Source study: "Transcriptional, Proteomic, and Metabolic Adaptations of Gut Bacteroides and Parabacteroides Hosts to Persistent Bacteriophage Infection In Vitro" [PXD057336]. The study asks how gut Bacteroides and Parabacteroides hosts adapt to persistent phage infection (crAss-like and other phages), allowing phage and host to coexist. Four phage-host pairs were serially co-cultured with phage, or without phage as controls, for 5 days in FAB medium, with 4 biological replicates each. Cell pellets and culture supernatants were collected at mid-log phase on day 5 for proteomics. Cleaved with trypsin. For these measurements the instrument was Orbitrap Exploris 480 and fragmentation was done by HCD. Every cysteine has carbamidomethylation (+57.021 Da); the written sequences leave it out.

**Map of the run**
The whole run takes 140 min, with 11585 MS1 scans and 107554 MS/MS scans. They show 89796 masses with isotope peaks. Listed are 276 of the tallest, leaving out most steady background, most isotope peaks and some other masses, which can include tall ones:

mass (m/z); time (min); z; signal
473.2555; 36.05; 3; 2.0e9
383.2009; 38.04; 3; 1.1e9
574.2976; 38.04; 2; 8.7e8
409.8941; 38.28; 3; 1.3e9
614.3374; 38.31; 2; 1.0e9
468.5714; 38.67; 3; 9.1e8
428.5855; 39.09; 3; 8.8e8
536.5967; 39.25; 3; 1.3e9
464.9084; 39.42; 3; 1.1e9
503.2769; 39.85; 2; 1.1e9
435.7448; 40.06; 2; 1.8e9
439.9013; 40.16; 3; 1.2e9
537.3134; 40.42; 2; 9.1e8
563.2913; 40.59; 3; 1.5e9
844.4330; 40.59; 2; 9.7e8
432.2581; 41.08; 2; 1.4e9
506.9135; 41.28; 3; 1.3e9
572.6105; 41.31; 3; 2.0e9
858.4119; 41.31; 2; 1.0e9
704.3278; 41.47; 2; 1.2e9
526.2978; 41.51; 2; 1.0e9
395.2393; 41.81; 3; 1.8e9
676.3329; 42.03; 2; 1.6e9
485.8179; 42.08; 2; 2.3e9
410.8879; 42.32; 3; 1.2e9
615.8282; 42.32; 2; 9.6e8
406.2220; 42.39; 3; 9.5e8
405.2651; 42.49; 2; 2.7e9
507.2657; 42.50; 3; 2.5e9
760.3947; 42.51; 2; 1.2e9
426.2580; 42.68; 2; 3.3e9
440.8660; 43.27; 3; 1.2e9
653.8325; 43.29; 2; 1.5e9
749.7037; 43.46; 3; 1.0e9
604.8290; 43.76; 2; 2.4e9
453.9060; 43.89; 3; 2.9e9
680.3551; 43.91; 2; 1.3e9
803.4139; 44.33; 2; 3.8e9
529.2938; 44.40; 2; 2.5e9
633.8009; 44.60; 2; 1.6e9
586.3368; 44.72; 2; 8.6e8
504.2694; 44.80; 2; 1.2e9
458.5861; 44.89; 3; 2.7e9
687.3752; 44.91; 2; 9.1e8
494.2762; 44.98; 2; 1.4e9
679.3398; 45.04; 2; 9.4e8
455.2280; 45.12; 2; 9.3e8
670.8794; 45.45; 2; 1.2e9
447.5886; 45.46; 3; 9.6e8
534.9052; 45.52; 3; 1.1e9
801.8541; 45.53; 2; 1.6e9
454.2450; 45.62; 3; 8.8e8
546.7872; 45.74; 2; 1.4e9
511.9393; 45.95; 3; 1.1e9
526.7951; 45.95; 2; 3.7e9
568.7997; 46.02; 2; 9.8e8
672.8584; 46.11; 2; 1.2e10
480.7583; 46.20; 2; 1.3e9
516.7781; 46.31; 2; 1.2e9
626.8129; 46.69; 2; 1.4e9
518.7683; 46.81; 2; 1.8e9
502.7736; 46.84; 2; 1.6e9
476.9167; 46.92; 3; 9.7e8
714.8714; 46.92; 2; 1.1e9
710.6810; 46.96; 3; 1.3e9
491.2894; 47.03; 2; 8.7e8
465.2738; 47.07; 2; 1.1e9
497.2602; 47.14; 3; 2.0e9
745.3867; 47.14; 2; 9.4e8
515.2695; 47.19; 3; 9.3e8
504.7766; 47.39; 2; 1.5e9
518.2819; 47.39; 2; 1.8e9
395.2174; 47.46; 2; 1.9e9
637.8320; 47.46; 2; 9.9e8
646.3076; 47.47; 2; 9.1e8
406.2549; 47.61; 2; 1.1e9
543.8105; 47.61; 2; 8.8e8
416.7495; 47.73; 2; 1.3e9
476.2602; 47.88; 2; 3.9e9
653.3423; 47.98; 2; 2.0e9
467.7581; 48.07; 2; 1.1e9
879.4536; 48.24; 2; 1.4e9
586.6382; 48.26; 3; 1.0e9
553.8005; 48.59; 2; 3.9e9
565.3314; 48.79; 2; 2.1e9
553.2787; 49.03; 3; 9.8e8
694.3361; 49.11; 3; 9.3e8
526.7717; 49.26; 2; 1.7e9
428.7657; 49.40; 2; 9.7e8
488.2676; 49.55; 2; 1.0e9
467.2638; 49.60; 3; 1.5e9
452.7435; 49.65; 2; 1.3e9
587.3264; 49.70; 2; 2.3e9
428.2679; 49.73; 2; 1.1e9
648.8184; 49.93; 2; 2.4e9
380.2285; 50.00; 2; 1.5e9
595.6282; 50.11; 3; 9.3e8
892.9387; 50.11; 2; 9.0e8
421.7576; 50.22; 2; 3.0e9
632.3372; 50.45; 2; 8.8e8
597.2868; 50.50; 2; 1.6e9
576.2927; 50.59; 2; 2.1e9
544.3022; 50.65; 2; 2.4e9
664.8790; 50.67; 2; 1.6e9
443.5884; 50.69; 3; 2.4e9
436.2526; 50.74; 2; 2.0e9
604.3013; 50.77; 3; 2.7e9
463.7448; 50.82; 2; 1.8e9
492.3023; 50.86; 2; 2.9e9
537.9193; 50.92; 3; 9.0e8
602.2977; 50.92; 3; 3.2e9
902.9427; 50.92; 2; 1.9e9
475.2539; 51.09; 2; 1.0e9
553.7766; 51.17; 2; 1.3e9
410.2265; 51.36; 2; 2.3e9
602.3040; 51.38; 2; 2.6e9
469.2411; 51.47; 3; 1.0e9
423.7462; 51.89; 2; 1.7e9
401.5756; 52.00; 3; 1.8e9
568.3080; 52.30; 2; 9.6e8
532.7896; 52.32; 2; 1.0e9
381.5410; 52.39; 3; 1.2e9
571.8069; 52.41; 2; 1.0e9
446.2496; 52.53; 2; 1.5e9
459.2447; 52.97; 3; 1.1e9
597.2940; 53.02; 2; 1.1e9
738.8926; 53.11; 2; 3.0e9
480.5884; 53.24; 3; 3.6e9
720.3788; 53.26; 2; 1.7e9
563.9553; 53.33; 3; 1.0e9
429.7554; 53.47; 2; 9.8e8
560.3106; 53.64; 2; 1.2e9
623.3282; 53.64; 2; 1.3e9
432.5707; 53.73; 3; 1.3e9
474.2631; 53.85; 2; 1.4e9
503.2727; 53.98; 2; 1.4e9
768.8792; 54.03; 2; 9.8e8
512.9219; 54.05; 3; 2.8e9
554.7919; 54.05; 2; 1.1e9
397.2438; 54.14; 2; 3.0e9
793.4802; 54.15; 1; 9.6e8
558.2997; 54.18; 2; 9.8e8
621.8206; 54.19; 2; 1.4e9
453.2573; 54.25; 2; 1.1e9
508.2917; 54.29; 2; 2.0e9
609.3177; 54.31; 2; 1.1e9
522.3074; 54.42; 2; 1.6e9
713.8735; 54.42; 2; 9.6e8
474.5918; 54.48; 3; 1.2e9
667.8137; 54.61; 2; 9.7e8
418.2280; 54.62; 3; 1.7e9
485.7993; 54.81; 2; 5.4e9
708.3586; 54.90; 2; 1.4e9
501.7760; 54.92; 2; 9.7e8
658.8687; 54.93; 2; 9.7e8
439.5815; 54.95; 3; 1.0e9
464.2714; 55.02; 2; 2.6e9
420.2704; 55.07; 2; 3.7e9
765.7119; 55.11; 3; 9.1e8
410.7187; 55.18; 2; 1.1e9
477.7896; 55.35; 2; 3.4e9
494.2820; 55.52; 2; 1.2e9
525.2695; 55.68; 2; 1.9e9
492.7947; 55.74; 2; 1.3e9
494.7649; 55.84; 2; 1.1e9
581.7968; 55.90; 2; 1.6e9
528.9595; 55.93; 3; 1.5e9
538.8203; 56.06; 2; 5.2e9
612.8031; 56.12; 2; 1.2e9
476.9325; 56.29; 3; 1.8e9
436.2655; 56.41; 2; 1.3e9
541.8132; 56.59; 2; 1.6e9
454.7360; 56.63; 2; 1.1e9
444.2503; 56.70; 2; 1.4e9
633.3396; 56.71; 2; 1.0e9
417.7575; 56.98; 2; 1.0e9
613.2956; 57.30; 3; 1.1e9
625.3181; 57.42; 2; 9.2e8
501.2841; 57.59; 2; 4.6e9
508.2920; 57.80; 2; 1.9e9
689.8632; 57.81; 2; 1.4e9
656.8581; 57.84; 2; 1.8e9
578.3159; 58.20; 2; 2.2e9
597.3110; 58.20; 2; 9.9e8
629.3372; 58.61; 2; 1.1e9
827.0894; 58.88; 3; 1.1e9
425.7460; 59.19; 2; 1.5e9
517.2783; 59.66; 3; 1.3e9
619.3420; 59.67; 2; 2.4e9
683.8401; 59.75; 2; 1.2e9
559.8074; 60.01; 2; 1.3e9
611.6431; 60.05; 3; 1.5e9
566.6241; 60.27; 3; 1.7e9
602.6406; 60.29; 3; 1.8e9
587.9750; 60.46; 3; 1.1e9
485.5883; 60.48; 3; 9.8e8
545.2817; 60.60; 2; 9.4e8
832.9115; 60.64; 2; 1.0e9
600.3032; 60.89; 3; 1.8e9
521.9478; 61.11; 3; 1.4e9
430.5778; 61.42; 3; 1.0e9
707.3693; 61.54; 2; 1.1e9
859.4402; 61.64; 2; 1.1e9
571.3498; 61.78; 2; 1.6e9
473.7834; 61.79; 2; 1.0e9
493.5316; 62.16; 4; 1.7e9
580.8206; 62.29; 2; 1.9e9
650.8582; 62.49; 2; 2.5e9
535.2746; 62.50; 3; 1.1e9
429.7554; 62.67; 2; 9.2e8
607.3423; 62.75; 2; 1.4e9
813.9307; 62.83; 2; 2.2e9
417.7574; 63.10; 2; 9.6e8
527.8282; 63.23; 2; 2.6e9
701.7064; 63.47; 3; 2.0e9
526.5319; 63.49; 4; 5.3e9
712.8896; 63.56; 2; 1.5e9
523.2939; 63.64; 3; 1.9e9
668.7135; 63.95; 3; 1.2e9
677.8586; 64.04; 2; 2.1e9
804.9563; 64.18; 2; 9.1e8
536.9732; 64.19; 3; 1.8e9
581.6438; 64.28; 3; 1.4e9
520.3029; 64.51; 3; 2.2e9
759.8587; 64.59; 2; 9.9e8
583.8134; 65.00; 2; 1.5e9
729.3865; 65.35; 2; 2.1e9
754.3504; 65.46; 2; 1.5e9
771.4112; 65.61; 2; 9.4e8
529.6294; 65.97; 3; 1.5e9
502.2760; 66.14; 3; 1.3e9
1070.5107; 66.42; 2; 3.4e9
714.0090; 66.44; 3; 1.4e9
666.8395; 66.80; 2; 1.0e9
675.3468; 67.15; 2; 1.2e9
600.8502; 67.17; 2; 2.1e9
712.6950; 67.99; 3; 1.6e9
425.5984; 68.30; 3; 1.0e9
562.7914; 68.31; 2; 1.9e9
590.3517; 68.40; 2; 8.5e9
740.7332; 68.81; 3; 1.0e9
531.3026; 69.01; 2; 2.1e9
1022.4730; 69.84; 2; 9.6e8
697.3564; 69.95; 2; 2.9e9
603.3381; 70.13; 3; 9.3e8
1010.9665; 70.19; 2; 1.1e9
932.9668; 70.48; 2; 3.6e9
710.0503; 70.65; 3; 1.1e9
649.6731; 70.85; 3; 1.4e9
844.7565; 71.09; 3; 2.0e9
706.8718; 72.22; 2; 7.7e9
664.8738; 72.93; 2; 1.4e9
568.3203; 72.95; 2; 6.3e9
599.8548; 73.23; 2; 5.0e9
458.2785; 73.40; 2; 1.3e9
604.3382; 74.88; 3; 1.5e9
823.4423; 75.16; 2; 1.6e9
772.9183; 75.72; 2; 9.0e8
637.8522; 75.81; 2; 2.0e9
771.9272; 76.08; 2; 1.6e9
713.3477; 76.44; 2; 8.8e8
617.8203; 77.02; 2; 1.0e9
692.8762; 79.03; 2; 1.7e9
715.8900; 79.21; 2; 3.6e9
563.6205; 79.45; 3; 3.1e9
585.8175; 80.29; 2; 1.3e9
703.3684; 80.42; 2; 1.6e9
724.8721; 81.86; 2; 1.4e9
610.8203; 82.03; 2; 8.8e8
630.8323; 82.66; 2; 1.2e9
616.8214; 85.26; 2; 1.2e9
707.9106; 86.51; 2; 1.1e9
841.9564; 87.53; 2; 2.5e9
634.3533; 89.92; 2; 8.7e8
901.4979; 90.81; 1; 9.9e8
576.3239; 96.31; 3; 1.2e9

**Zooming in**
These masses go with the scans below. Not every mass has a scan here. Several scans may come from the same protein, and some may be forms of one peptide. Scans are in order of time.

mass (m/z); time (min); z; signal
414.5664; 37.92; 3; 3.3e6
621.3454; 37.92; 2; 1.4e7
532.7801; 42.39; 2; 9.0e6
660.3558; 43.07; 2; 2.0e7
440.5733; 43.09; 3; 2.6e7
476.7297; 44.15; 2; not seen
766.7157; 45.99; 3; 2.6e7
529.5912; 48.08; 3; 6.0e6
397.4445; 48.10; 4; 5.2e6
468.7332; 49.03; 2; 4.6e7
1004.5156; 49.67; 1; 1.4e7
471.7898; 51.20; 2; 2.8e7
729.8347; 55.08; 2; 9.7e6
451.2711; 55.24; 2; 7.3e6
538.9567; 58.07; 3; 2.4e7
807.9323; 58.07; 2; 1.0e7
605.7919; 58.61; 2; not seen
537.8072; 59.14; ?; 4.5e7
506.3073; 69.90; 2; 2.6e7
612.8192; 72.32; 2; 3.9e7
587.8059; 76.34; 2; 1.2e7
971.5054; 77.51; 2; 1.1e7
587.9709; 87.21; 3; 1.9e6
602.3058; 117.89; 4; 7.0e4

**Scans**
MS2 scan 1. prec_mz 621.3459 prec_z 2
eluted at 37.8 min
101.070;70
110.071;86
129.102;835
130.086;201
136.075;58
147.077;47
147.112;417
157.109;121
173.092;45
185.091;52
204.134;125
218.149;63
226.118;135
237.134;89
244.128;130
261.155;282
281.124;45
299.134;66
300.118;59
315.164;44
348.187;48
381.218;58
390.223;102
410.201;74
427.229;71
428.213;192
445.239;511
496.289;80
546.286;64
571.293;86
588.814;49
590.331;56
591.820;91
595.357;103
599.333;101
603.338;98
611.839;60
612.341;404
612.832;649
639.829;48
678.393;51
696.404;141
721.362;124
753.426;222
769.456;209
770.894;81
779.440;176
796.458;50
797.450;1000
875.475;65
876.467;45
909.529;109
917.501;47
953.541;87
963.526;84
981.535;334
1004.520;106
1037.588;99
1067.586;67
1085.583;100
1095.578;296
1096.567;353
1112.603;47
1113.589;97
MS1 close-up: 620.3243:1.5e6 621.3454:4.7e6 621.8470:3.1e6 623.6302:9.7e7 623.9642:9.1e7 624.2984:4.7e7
Ion assignments:
797.450: b7
129.102: y1-H2O
612.832: precursor-NH3 2+
445.239: y4
147.112: y1
612.341: precursor-H2O 2+
981.535: b9
1095.578: b10
261.155: y2
769.456: a7
130.086: y1-NH3
428.213: y4-NH3
779.440: b7-H2O
696.404: b6
244.128: y2-NH3
595.357: b5
390.223: b7-H2O 2+
1085.583: y10
237.134: b2-NH3
953.541: a9
963.526: b9-H2O
496.289: b4
427.229: y4-H2O
1067.586: a10
299.134: internal PSN
546.286: y5
185.091: internal PS
678.393: b6-H2O
348.187: y3
281.124: internal PSN-H2O
315.164: y6-H2O 2+
Proposed sequence: RPLEVTTPSNK
Confidence in the match: 99%

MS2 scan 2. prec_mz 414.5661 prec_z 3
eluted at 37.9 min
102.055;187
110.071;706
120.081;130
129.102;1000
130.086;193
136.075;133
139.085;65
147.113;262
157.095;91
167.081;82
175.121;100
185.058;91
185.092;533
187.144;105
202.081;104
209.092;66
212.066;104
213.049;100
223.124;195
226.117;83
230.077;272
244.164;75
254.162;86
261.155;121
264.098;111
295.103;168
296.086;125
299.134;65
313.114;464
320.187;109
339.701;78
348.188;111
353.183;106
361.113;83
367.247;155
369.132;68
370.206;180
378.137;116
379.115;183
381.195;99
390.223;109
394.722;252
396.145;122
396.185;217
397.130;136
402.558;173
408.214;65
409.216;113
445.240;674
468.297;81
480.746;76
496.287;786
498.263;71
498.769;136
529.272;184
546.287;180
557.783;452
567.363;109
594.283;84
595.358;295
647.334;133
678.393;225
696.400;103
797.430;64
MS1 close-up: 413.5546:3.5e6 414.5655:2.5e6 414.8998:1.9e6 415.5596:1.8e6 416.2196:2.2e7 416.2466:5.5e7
The same neutral mass as scan 1, at another charge and at about the same time. Shared peaks include that scan's b4, b5, b6, y1, y2, y3, y4 and y5.
Ion assignments:
129.102: y1-H2O
496.287: b4
445.240: y4
595.358: b5
147.113: y1
678.393: b6-H2O
223.124: y4 2+
130.086: y1-NH3
102.055: imm E
546.287: y5
367.247: b3
647.334: y6
261.155: y2
348.188: y3
567.363: a5
390.223: b7-H2O 2+
696.400: b6
175.121: b3-H2O 2+
254.162: b2
339.701: b6-H2O 2+
299.134: internal PSN
Proposed sequence: RPLEVTTPSNK
Confidence in the match: 99%

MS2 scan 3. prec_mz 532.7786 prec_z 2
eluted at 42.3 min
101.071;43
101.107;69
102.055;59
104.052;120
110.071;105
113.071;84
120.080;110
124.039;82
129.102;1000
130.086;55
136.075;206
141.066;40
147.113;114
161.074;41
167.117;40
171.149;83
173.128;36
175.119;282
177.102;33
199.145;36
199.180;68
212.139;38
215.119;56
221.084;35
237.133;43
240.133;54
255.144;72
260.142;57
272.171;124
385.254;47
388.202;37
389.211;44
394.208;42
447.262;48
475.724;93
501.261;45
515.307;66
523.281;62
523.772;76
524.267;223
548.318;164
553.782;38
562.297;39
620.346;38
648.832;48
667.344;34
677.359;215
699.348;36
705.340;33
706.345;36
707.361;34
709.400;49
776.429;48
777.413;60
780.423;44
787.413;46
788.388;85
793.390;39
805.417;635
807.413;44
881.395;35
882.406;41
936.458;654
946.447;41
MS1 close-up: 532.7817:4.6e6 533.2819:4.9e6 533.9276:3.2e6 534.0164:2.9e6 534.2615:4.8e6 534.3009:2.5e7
Ion assignments:
936.458: y7
805.417: y6
175.119: y1
524.267: precursor-NH3 2+
677.359: y5
136.075: imm Y
548.318: y4
272.171: y2
104.052: imm M
788.388: y6-NH3
523.772: precursor-H2O 2+
255.144: y2-NH3
101.107: a1
102.055: imm E
260.142: b2
385.254: y3
787.413: y6-H2O
101.071: imm Q
394.208: y6-H2O 2+
793.390: b6
388.202: b3
Proposed sequence: KMQEYLPR
Confidence in the match: 99%

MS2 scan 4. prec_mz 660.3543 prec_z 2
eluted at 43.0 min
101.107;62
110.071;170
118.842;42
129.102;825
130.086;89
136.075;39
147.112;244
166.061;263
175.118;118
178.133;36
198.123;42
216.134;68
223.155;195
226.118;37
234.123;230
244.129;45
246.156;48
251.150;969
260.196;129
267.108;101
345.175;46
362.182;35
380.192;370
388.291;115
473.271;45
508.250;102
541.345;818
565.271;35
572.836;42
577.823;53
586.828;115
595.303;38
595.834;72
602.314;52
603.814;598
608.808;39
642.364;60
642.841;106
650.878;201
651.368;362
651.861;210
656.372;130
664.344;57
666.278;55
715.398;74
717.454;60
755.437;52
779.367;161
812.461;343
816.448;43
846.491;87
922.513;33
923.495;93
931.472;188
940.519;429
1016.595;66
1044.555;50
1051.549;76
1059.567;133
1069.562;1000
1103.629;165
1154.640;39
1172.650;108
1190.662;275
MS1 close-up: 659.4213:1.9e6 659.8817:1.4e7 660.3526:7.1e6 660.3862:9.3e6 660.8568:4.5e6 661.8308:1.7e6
Ion assignments:
1069.562: y10
251.150: b2
541.345: y5
603.814: y11 2+
940.519: y9
380.192: b3
812.461: y8
223.155: a2
110.071: imm H
779.367: b7
656.372: y6
175.118: y1
508.250: b4
267.108: internal HE
923.495: y9-NH3
1051.549: y10-H2O
664.344: b6
755.437: y7
246.156: y2
595.303: y11-NH3 2+
565.271: b5
362.182: b3-H2O
922.513: y9-H2O
Proposed sequence: LHEQGVDPVVAR
Confidence in the match: 99%
Looks chimeric with: KSSGLEITDKIK (2+), giving y1 147.112, b2 216.134, y2 260.196, y3 388.291, b5 473.271, b6 602.314, b7 715.398, y6 717.454, b8 816.448, y7 846.491, b9 931.472, y9 1016.595, b10 1059.567, y10 1103.629, b11 1172.650, y11 1190.662

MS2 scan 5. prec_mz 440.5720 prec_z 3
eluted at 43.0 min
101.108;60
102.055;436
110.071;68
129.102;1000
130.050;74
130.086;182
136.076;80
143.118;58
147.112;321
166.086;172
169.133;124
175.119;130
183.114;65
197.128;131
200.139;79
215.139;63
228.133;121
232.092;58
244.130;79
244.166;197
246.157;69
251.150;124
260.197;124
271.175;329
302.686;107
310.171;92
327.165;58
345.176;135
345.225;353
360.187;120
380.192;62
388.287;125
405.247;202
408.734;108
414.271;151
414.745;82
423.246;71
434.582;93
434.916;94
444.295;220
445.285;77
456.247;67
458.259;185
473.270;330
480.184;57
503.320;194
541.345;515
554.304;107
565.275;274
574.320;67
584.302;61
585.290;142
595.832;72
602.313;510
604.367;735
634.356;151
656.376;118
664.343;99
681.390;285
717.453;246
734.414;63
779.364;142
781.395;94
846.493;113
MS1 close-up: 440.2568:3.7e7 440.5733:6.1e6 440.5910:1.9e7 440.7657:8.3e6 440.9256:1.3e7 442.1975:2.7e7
Same neutral mass as scan 4, at another charge and at about the same time. Recurring here: scan 4's b3, b5, b6, b7, y1, y2, y5 and y6.
Ion assignments:
541.345: y5
102.055: imm E
345.225: y3
271.175: y5 2+
565.275: b5
444.295: y4
779.364: b7
175.119: y1
251.150: b2
656.376: y6
664.343: b6
246.157: y2
110.071: imm H
380.192: b3
Proposed sequence: LHEQGVDPVVAR
Confidence in the match: 99%

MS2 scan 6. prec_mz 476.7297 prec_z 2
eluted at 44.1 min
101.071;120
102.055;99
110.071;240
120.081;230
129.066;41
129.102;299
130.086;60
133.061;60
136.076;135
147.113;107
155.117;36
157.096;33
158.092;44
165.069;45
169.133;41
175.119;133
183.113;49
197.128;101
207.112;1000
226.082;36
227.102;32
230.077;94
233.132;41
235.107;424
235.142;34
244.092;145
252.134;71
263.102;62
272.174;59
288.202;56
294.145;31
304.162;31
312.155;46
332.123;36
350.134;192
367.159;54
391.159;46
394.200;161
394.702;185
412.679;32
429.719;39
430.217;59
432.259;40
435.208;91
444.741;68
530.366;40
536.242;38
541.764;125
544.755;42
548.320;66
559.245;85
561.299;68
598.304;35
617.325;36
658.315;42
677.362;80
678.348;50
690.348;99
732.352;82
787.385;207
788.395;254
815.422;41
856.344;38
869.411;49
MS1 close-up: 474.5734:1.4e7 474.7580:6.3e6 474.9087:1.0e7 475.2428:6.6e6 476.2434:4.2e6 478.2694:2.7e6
Relative to scan 3, the neutral mass is about 112.10 Da lighter. The peaks in common include that scan's y1, y2, y4 and y5.
Ion assignments:
788.395: y6-NH3
394.702: y6-NH3 2+
136.076: imm Y
175.119: y1
101.071: imm Q
102.055: imm E
677.362: y5
548.320: y4
272.174: y2
158.092: y1-NH3
Proposed sequence: M[Oxidation]QEYLPR
Confidence in the match: 90%

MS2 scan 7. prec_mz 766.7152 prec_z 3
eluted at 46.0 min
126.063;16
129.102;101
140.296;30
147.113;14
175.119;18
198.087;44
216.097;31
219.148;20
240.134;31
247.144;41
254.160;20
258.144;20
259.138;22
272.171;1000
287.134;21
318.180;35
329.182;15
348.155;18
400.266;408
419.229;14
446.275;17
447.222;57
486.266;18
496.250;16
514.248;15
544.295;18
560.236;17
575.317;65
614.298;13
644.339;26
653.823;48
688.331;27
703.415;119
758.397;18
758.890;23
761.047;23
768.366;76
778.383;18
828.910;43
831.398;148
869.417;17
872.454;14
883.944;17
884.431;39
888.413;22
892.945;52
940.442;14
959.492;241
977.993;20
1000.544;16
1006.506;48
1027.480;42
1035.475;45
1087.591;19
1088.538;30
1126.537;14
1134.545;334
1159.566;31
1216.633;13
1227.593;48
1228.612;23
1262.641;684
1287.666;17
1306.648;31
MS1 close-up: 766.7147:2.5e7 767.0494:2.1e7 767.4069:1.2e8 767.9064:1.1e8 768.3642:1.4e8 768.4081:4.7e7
Ion assignments:
129.102: y1-H2O
892.945: y17 2+
1227.593: y12
1006.506: y20 2+
198.087: b3-H2O
828.910: y16 2+
1027.480: y10
884.431: y17-NH3 2+
216.097: b3
761.047: precursor-NH3 3+
259.138: a4
287.134: b4
977.993: y19 2+
778.383: y15 2+
883.944: y17-H2O 2+
869.417: y8
496.250: b7-H2O
514.248: y10 2+
147.113: y1
940.442: y9
1126.537: y11
614.298: y12 2+
Proposed sequence: ASGAGGIQTQTVTVSAHNEAEAAK
Confidence in the match: 90%
Looks chimeric with: VFAEKPAEFDPRK (2+), giving b2 247.144, b3 318.180, y3 400.266, b4 447.222, b5 575.317, b8 872.454, y8 959.492, y9 1087.591, b10 1134.545, y10 1216.633, y11 1287.666

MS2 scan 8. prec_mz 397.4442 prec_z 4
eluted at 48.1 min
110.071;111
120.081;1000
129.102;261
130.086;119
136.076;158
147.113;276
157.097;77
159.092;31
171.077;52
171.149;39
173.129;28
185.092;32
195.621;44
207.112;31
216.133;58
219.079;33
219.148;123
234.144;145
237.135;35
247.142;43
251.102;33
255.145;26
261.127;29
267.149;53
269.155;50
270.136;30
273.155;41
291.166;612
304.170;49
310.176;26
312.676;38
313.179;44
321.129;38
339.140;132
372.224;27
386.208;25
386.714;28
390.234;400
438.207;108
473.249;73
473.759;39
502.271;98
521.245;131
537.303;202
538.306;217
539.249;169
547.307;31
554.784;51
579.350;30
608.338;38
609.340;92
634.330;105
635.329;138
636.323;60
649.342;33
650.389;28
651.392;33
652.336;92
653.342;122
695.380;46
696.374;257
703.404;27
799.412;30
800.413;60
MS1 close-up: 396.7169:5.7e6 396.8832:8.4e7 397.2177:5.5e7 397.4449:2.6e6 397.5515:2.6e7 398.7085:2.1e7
Ion assignments:
120.081: imm F
147.113: y1
129.102: y1-H2O
136.076: imm Y
130.086: y1-NH3
110.071: imm H
473.249: y8 2+
636.323: y10 2+
554.784: y9 2+
547.307: y4-H2O
173.129: a2
Proposed sequence: LSDYYGSHVFDRK
Confidence in the match: 90%
Looks chimeric with: SNHVTLFVGSK (3+), giving y2 234.144, y3 291.166, b3 339.140, y4 390.234, b4 438.207, y5 537.303, y6 650.389, b6 652.336, b7 799.412

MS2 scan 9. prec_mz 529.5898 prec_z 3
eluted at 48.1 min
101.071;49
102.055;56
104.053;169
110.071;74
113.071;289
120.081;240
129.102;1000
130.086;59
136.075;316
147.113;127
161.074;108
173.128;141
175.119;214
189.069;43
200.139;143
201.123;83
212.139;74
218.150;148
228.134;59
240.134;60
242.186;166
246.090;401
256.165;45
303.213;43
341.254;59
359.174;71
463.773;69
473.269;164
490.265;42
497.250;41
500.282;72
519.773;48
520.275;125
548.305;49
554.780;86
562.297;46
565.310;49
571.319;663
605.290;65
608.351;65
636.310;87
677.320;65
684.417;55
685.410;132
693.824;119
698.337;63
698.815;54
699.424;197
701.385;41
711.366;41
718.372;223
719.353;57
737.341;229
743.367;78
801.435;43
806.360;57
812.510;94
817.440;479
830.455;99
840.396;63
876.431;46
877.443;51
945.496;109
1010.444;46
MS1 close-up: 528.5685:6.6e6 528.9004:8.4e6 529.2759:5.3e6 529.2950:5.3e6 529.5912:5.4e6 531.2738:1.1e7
The same neutral mass as scan 8, at another charge and at about the same time. Recurring here: that scan's y1, y9 2+ and y10 2+.
Ion assignments:
129.102: y1-H2O
136.075: imm Y
120.081: imm F
737.341: y12 2+
173.128: a2
147.113: y1
693.824: y11 2+
945.496: y8
636.310: y10 2+
554.780: y9 2+
201.123: b2
110.071: imm H
130.086: y1-NH3
565.310: y4
801.435: y6
303.213: y2
Proposed sequence: LSDYYGSHVFDRK
Confidence in the match: 99%
Looks chimeric with: IKVIDDSIR (2+), giving y1 175.119, b2 242.186, b3 341.254, y5 605.290, y6 718.372, y7 817.440

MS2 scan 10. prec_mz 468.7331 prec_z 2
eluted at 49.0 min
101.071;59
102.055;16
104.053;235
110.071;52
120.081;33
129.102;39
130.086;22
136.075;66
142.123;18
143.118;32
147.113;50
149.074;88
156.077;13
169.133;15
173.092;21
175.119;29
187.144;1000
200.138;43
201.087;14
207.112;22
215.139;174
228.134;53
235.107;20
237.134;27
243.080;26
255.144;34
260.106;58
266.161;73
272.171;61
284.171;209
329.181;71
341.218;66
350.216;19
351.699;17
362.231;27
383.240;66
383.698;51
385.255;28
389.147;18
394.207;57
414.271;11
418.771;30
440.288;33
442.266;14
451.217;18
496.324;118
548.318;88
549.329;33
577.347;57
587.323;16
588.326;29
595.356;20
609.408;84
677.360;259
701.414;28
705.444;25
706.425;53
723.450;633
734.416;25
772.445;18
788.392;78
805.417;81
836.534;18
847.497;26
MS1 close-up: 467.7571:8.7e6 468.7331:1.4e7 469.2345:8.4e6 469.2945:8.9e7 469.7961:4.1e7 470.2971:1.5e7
Compared with scan 6, this peptide measures about 15.99 Da lighter. Shared peaks include that scan's y1, y2, y4 and y5.
Ion assignments:
677.360: y5
104.053: imm M
548.318: y4
805.417: y6
788.392: y6-NH3
136.075: imm Y
272.171: y2
101.071: imm Q
260.106: b2
394.207: y6-H2O 2+
255.144: y2-NH3
175.119: y1
385.255: y3
243.080: b2-NH3
389.147: b3
102.055: imm E
Proposed sequence: MQEYLPR
Confidence in the match: 99%
Looks chimeric with: TINILVHK (2+), giving y1 147.113, b2 215.139, y2 284.171, b3 329.181, y3 383.240, b4 442.266, y4 496.324, y5 609.408, y6 723.450, y7 836.534

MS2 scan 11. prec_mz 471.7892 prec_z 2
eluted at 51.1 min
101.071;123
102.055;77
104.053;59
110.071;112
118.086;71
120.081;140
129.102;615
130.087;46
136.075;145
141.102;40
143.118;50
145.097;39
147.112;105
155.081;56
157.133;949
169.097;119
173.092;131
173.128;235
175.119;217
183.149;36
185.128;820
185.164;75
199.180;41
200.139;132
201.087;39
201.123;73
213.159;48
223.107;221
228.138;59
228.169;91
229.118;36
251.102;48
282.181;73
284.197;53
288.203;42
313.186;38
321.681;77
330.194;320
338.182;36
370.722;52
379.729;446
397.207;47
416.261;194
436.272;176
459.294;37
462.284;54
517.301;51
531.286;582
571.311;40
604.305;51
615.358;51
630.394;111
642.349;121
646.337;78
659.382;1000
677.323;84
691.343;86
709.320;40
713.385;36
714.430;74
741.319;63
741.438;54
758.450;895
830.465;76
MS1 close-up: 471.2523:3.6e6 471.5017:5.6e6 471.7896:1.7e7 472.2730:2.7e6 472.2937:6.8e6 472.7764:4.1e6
Ion assignments:
157.133: a2
758.450: y7
185.128: b2
379.729: y7 2+
175.119: y1
101.071: imm Q
630.394: y6
370.722: y7-H2O 2+
288.203: y2
313.186: b3
Proposed sequence: LAQVTAALR
Confidence in the match: 45%

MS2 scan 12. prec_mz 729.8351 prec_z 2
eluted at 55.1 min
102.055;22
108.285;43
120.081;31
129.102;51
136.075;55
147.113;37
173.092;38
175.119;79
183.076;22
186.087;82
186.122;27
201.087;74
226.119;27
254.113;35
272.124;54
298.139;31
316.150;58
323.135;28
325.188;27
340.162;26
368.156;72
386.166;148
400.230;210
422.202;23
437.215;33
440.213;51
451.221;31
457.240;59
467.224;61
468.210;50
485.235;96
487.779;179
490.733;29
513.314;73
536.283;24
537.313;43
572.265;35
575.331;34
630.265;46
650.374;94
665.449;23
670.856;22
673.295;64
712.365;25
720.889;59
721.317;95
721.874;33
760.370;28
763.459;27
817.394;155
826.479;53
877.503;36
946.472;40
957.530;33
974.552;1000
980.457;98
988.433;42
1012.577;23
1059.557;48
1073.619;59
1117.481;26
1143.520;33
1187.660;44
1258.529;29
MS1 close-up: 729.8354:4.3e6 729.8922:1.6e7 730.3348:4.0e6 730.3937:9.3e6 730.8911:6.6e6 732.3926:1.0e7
Compared with scan 9, this peptide measures about 128.09 Da lighter. Moved by the same mass, divided by the ion's charge: that scan's y2 to 175.119 (y1 here), y4 to 437.215 (y3 here), y8 to 817.394 (y7 here), y9 2+ to 490.733 (y8 2+ here), y10 2+ to 572.265 (y9 2+ here).
Ion assignments:
817.394: y7
980.457: y8
721.317: precursor-NH3 2+
175.119: y1
673.295: y11 2+
316.150: b3
136.075: imm Y
572.265: y9 2+
1143.520: y9
437.215: y3
120.081: imm F
298.139: b3-H2O
490.733: y8 2+
760.370: y6
536.283: y4
Proposed sequence: LSDYYGSHVFDR
Confidence in the match: 99%
Looks chimeric with: EAANVPNIHLPQR (2+), giving b2 201.087, b3 272.124, b4 386.166, y3 400.230, b5 485.235, y4 513.314, y5 650.374, y6 763.459, y7 877.503, b9 946.472, y8 974.552, b10 1059.557, y9 1073.619, y10 1187.660

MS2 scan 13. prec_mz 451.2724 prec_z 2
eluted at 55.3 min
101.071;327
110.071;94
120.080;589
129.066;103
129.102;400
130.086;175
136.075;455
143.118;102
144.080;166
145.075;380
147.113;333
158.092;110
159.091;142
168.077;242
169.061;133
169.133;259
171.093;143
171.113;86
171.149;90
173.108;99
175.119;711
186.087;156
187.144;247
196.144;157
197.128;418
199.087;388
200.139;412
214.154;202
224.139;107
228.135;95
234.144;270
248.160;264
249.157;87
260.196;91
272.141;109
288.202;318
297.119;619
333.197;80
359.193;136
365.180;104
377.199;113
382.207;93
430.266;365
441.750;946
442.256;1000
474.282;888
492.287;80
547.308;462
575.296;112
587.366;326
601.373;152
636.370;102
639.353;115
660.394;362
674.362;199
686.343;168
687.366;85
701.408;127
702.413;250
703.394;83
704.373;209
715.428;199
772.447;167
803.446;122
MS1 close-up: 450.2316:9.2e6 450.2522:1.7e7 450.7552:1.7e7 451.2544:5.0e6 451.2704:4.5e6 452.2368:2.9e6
Ion assignments:
547.308: y5
129.102: y1-H2O
660.394: y6
147.113: y1
101.071: a1
248.160: y2
214.154: a2
130.086: y1-NH3
359.193: y3-H2O
377.199: y3
224.139: b2-H2O
636.370: b6-H2O
Proposed sequence: QLLGIETK
Confidence in the match: 75%
Competing matches: QLLGLETK 25%
These differ only by I and L, which have the same mass.
Looks chimeric with: QGQIWIR (2+), giving y1 175.119, b2 186.087, y2 288.202, y3 474.282, y4 587.366, y5 715.428, y6 772.447

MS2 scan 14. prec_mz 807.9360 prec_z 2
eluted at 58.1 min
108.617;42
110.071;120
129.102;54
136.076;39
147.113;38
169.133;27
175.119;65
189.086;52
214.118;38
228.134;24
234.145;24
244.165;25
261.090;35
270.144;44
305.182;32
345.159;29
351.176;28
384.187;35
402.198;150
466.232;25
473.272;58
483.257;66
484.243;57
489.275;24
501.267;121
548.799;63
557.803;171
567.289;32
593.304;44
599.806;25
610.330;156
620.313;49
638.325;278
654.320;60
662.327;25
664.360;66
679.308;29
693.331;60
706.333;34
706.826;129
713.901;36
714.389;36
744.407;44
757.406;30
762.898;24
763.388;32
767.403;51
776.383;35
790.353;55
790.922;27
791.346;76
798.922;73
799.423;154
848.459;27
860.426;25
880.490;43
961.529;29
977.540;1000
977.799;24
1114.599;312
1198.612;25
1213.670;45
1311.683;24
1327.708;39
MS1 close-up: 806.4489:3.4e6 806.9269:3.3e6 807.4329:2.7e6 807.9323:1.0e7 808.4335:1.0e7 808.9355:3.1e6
Ion assignments:
977.540: y9
1114.599: y10
638.325: b6
557.803: y10 2+
610.330: a6
799.423: precursor-NH3 2+
402.198: b4
501.267: b5
110.071: imm H
798.922: precursor-H2O 2+
483.257: b5-H2O
664.360: y12 2+
175.119: y1
548.799: y10-H2O 2+
654.320: y6
473.272: a5
484.243: b5-NH3
189.086: b2
767.403: y7
620.313: b6-H2O
1213.670: y11
270.144: b3-H2O
880.490: y8
1327.708: y12
136.076: imm Y
214.118: internal VN
384.187: b4-H2O
567.289: y5
757.406: y14 2+
351.176: internal NVH
848.459: b8
489.275: y9 2+
Proposed sequence: TSVNVHPLLSGYATR
Confidence in the match: 99%

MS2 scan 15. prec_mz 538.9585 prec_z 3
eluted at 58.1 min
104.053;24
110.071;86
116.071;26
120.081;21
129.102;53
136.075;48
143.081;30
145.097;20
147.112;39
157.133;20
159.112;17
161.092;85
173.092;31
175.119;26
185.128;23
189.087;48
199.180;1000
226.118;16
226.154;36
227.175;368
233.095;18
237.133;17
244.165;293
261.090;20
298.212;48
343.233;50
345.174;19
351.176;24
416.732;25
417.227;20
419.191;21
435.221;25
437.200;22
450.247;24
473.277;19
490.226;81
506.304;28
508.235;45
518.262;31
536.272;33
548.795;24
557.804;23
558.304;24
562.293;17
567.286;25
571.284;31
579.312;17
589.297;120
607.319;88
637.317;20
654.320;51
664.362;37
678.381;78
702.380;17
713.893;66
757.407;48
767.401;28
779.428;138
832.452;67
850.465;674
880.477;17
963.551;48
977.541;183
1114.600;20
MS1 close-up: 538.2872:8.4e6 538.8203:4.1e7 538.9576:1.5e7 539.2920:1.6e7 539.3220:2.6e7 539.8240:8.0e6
The same neutral mass as scan 14, in a different charge state and at about the same time. Recurring here: that scan's y5, y6, y7, y9, y10, y10 2+, y12 2+ and y14 2+.
Ion assignments:
977.541: y9
110.071: imm H
161.092: a2
713.893: y13 2+
654.320: y6
757.407: y14 2+
136.075: imm Y
189.087: b2
664.362: y12 2+
767.401: y7
175.119: y1
567.286: y5
548.795: y10-H2O 2+
558.304: y10 2+ 13C
557.804: y10 2+
1114.600: y10
Proposed sequence: TSVNVHPLLSGYATR
Confidence in the match: 99%
Looks chimeric with: LIATATYVPK (2+), giving y1 147.112, b2 227.175, y2 244.165, b3 298.212, y3 343.233, y6 678.381, y7 779.428, y8 850.465, y9 963.551

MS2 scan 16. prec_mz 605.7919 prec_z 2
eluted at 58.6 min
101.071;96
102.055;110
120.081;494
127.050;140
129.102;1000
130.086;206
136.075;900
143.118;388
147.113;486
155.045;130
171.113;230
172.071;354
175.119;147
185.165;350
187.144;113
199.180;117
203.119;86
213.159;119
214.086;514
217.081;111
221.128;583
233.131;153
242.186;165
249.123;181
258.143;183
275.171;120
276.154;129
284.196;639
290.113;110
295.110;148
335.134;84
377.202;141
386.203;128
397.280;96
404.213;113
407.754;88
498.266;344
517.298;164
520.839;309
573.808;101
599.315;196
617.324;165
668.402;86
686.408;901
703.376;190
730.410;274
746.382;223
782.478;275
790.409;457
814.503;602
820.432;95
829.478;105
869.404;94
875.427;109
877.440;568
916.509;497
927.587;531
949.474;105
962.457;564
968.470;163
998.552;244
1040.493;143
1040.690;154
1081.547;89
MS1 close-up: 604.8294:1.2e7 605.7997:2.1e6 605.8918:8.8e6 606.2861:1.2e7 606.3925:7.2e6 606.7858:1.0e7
Ion assignments:
221.128: a2
962.457: y8
120.081: imm F
498.266: y4
746.382: y6
599.315: y5
249.123: b2
175.119: y1
102.055: imm E
875.427: y7
Proposed sequence: TFSEFTPPER
Confidence in the match: 99%
Looks chimeric with: GIIIKPLVTEK (2+), giving y1 147.113, b2 171.113, y2 276.154, b3 284.196, y3 377.202, b4 397.280, y6 686.408, y7 814.503, y8 927.587

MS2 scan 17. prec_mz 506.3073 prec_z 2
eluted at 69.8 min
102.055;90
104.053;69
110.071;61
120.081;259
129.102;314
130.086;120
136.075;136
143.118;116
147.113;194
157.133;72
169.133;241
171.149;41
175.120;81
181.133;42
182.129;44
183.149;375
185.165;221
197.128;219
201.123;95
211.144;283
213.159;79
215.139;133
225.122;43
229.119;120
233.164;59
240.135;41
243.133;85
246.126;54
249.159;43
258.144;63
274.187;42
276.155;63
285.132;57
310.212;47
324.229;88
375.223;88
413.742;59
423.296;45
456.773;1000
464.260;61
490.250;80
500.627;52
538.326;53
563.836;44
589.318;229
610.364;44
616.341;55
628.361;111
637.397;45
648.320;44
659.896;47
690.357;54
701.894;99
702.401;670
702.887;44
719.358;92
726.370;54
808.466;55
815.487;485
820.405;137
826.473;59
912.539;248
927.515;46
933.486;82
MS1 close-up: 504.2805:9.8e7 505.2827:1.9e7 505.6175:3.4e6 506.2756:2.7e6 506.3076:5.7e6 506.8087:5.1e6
Ion assignments:
456.773: y8 2+
702.401: y6
815.487: y7
183.149: internal PL-CO
129.102: y1-H2O
211.144: internal PL
912.539: y8
169.133: a2
589.318: y5
197.128: b2
147.113: y1
130.086: y1-NH3
229.119: internal VE
201.123: internal VE-CO
102.055: imm E
375.223: y3
324.229: internal PLL
490.250: y4
276.155: y2
258.144: y2-H2O
538.326: internal PLLVD
310.212: b3
637.397: b6
423.296: b4
Proposed sequence: VPLLVDVEK
Confidence in the match: 99%
Looks chimeric with: IVELELTADEKEK (3+), giving b2 213.159, y5 648.320, y6 719.358, y7 820.405, y8 933.486

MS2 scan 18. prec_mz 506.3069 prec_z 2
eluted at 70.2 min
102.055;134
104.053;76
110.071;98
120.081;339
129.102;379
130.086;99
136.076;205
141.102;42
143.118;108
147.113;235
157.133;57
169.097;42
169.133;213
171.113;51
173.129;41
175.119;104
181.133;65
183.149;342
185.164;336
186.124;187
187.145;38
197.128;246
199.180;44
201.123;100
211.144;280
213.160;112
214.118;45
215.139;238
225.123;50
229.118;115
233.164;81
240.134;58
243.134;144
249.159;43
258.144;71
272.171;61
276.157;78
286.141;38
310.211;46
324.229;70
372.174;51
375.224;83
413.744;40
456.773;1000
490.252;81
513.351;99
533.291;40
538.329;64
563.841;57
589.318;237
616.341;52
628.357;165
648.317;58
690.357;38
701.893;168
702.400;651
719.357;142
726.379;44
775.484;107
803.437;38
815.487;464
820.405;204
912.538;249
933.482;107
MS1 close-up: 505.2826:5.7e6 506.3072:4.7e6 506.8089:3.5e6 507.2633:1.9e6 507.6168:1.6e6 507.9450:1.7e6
Same precursor as scan 17 and at about the same time. Shared peaks include that scan's y2, y3, y4, y5, y6, y7, y8 and y8 2+.
Ion assignments:
456.773: y8 2+
702.400: y6
815.487: y7
129.102: y1-H2O
183.149: internal PL-CO
211.144: internal PL
912.538: y8
197.128: b2
589.318: y5
147.113: y1
169.133: a2
102.055: imm E
229.118: internal VE
201.123: internal VE-CO
130.086: y1-NH3
375.224: y3
490.252: y4
276.157: y2
258.144: y2-H2O
324.229: internal PLL
310.211: b3
Proposed sequence: VPLLVDVEK
Confidence in the match: 99%
Looks chimeric with: IVELELTADEKEK (3+), giving b2 213.160, y4 533.291, y5 648.317, y6 719.357, y7 820.405, y8 933.482

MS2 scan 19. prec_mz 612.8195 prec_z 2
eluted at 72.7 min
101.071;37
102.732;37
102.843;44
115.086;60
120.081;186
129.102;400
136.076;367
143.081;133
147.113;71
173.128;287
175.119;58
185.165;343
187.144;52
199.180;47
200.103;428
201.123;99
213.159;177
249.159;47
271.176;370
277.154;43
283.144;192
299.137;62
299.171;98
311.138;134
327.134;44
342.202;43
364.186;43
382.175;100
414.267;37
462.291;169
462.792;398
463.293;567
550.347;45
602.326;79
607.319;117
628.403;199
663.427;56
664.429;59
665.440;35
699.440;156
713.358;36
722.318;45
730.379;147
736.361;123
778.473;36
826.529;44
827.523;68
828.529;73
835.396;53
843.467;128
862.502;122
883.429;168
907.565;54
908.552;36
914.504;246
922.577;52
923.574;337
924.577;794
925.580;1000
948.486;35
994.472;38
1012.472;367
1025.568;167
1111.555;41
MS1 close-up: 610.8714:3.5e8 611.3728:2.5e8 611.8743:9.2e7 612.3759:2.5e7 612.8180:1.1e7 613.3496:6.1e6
Ion assignments:
136.076: imm Y
914.504: y8
283.144: a2
120.081: imm F
730.379: y6
311.138: b2
843.467: y7
382.175: b3
602.326: y5
175.119: y1
101.071: imm Q
713.358: y6-NH3
Proposed sequence: FYALQELANR
Confidence in the match: 98%
Looks chimeric with: SIYYAPGTLLK (2+), giving y1 147.113, b2 201.123, b3 364.186, y6 628.403, y7 699.440, y8 862.502, y9 1025.568

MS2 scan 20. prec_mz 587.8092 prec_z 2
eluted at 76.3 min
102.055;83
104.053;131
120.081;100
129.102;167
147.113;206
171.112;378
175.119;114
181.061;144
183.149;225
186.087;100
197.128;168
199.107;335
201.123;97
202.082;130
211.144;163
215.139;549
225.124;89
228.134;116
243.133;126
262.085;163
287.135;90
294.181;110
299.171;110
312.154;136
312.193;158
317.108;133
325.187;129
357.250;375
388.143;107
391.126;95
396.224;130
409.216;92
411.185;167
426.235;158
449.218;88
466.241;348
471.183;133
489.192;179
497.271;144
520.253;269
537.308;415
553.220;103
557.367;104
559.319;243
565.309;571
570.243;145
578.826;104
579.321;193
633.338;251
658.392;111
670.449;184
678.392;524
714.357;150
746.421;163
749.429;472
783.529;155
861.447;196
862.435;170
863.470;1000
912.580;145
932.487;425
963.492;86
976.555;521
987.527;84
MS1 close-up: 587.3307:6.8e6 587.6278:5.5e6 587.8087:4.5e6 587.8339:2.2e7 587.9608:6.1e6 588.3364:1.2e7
Ion assignments:
215.139: a2
932.487: y9
520.253: y5
633.338: y6
147.113: y1
861.447: y8
411.185: b4-H2O
129.102: y1-H2O
746.421: y7
104.053: imm M
243.133: b2
299.171: internal IAN
225.124: b2-H2O
449.218: y4
102.055: a1
Proposed sequence: EIADLIANGMK
Confidence in the match: 99%
Looks chimeric with: TPLNAIVGFSR (2+), giving y1 175.119, b2 199.107, b3 312.193, y3 409.216, b4 426.235, y4 466.241, b5 497.271, y5 565.309, y6 678.392, y7 749.429, y8 863.470, y9 976.555

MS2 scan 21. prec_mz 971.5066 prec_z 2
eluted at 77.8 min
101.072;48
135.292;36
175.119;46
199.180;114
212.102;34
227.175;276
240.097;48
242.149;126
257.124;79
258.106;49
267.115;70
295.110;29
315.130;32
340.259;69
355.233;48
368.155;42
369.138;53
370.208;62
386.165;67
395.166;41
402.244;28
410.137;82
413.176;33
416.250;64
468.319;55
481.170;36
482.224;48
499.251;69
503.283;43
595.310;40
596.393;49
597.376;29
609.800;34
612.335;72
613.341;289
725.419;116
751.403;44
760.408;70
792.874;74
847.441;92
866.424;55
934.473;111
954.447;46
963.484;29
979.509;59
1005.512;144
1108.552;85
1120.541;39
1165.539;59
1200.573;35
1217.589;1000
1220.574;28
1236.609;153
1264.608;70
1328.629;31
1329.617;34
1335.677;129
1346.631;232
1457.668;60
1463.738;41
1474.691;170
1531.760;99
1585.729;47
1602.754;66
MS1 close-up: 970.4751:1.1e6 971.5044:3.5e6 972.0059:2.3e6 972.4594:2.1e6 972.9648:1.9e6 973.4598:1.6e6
Ion assignments:
1217.589: y12
613.341: y6
227.175: b2
1346.631: y13
1474.691: y14
1005.512: y10
242.149: internal IQ
725.419: b6
199.180: a2
934.473: y9
847.441: y8
257.124: internal QQ
792.874: y15-H2O 2+
760.408: y7
340.259: b3
499.251: internal IQQE
386.165: internal QQE
1602.754: y15
370.208: internal IQQ
1457.668: y14-NH3
468.319: b4
258.106: internal QE
240.097: internal QE-H2O
355.233: internal LIQ
101.072: imm Q
1585.729: y15-NH3
175.119: y1
368.155: internal QQE-H2O
1120.541: y11
1200.573: y12-NH3
1329.617: y13-NH3
212.102: internal PN
1328.629: y13-H2O
402.244: y4
Proposed sequence: LLIQQEPDASSFPNGGIR
Confidence in the match: 99%
Looks chimeric with: MYDAQVQELDFTSPTAK (2+), giving b2 295.110, b3 410.137, y4 416.250, y5 503.283, y8 866.424, y9 979.509, y10 1108.552, y11 1236.609, y12 1335.677, y13 1463.738

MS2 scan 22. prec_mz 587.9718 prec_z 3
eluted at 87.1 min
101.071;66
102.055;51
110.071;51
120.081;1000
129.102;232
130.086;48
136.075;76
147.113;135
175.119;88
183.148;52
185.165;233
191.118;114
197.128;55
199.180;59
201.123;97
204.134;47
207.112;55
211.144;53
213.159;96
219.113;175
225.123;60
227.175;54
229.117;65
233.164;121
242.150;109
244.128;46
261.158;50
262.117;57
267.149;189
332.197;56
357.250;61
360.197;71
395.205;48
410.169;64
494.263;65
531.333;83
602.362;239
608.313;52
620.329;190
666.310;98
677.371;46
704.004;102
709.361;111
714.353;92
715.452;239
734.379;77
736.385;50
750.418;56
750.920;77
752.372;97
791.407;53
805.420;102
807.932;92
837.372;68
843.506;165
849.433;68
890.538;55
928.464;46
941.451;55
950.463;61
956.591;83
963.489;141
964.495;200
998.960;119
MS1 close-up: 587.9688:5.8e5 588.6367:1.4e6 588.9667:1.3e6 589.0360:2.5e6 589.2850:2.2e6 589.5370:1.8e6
Ion assignments:
120.081: imm F
129.102: y1-H2O
620.329: y11 2+
267.149: a2
147.113: y1
734.379: y13 2+
101.071: imm Q
410.169: b3
791.407: y7
110.071: imm H
130.086: y1-NH3
928.464: y8
Proposed sequence: FFDLPLTHSMALNQK
Confidence in the match: 98%

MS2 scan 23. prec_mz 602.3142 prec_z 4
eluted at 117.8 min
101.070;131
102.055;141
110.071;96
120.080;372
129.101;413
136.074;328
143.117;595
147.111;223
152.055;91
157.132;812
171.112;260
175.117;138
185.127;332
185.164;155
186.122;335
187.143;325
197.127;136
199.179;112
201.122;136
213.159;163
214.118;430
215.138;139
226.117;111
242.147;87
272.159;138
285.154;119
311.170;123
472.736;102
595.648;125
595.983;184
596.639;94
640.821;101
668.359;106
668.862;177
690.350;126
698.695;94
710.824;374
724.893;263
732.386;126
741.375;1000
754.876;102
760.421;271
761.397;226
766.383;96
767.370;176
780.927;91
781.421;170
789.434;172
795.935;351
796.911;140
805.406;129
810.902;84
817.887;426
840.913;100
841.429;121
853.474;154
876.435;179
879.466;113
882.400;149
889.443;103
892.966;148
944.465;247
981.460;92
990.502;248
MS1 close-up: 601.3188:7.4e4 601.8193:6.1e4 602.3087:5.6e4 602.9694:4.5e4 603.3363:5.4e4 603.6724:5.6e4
Ion assignments:
741.375: y20 3+
157.132: a2
120.080: imm F
185.127: b2
876.435: y15 2+
102.055: imm E
175.117: y1
101.070: imm Q
805.406: y13 2+
732.386: y6
690.350: y11 2+
879.466: y7
754.876: y12 2+
640.821: y10 2+
840.913: y14 2+
698.695: y18 3+
242.147: b3
Proposed sequence: ALGAVDKAATEVCQLFDKNVTR
Confidence in the match: 99%

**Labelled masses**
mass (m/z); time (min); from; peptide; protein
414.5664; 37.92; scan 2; RPLEVTTPSNK; Glutamine synthetase (A0A6N2WSI1)
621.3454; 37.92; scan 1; RPLEVTTPSNK; Glutamine synthetase (A0A6N2WSI1)
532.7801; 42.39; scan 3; KMQEYLPR; Glutamine synthetase (A0A6N2WSI1)
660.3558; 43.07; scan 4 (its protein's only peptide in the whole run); LHEQGVDPVVAR; Acyl-CoA thioesterase YbgC (A0A6N2WSK4) (rests on one peptide)
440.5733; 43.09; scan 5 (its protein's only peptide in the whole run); LHEQGVDPVVAR; Acyl-CoA thioesterase YbgC (A0A6N2WSK4) (rests on one peptide)
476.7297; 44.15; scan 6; M[Oxidation]QEYLPR; Glutamine synthetase (A0A6N2WSI1)
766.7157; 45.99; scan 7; ASGAGGIQTQTVTVSAHNEAEAAK; Uncharacterized protein (A0A415N0K7)
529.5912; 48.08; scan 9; LSDYYGSHVFDRK; Glutamine synthetase (A0A6N2WSI1)
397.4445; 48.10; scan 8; LSDYYGSHVFDRK; Glutamine synthetase (A0A6N2WSI1)
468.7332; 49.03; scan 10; MQEYLPR; Glutamine synthetase (A0A6N2WSI1)
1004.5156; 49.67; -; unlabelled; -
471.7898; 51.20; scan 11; LAQVTAALR (only a guess); Uncharacterized protein (A0A415N0K7), if the peptide is right
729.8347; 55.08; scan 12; LSDYYGSHVFDR; Glutamine synthetase (A0A6N2WSI1)
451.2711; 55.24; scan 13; QLLGIETK (I or L uncertain); Uncharacterized protein (A0A415N0K7)
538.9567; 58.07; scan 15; TSVNVHPLLSGYATR; Uncharacterized protein (A0A415N0K7)
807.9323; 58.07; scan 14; TSVNVHPLLSGYATR; Uncharacterized protein (A0A415N0K7)
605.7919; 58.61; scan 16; TFSEFTPPER; Uncharacterized protein (A0A415N0K7)
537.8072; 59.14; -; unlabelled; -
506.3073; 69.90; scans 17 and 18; VPLLVDVEK; Uncharacterized protein (A0A415N0K7)
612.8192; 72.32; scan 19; FYALQELANR; Glutamine synthetase (A0A6N2WSI1)
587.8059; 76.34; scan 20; EIADLIANGMK; Glutamine synthetase (A0A6N2WSI1)
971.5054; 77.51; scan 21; LLIQQEPDASSFPNGGIR; Glutamine synthetase (A0A6N2WSI1)
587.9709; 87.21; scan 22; FFDLPLTHSMALNQK; Uncharacterized protein (A0A415N0K7)
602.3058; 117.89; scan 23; ALGAVDKAATEVCQLFDKNVTR; Glutamine synthetase (A0A6N2WSI1)

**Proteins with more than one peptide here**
- Scans 1, 2, 3, 6, 8, 9, 10, 12, 19, 20, 21 and 23: 9 peptides of Glutamine synthetase (glnA_2, A0A6N2WSI1, Bacteroides intestinalis). These scans cover residues 6-47, 66-76, 122-139 and 186-207 of its 729 residues.
- Scans 7, 13, 14, 15, 16, 17, 18 and 22: 6 peptides of Uncharacterized protein (DWZ95_19065, A0A415N0K7, Bacteroides intestinalis). These scans cover residues 95-109, 400-408, 631-645, 722-731, 740-763 and 770-777 of its 777 residues. Scan 11 may belong here too.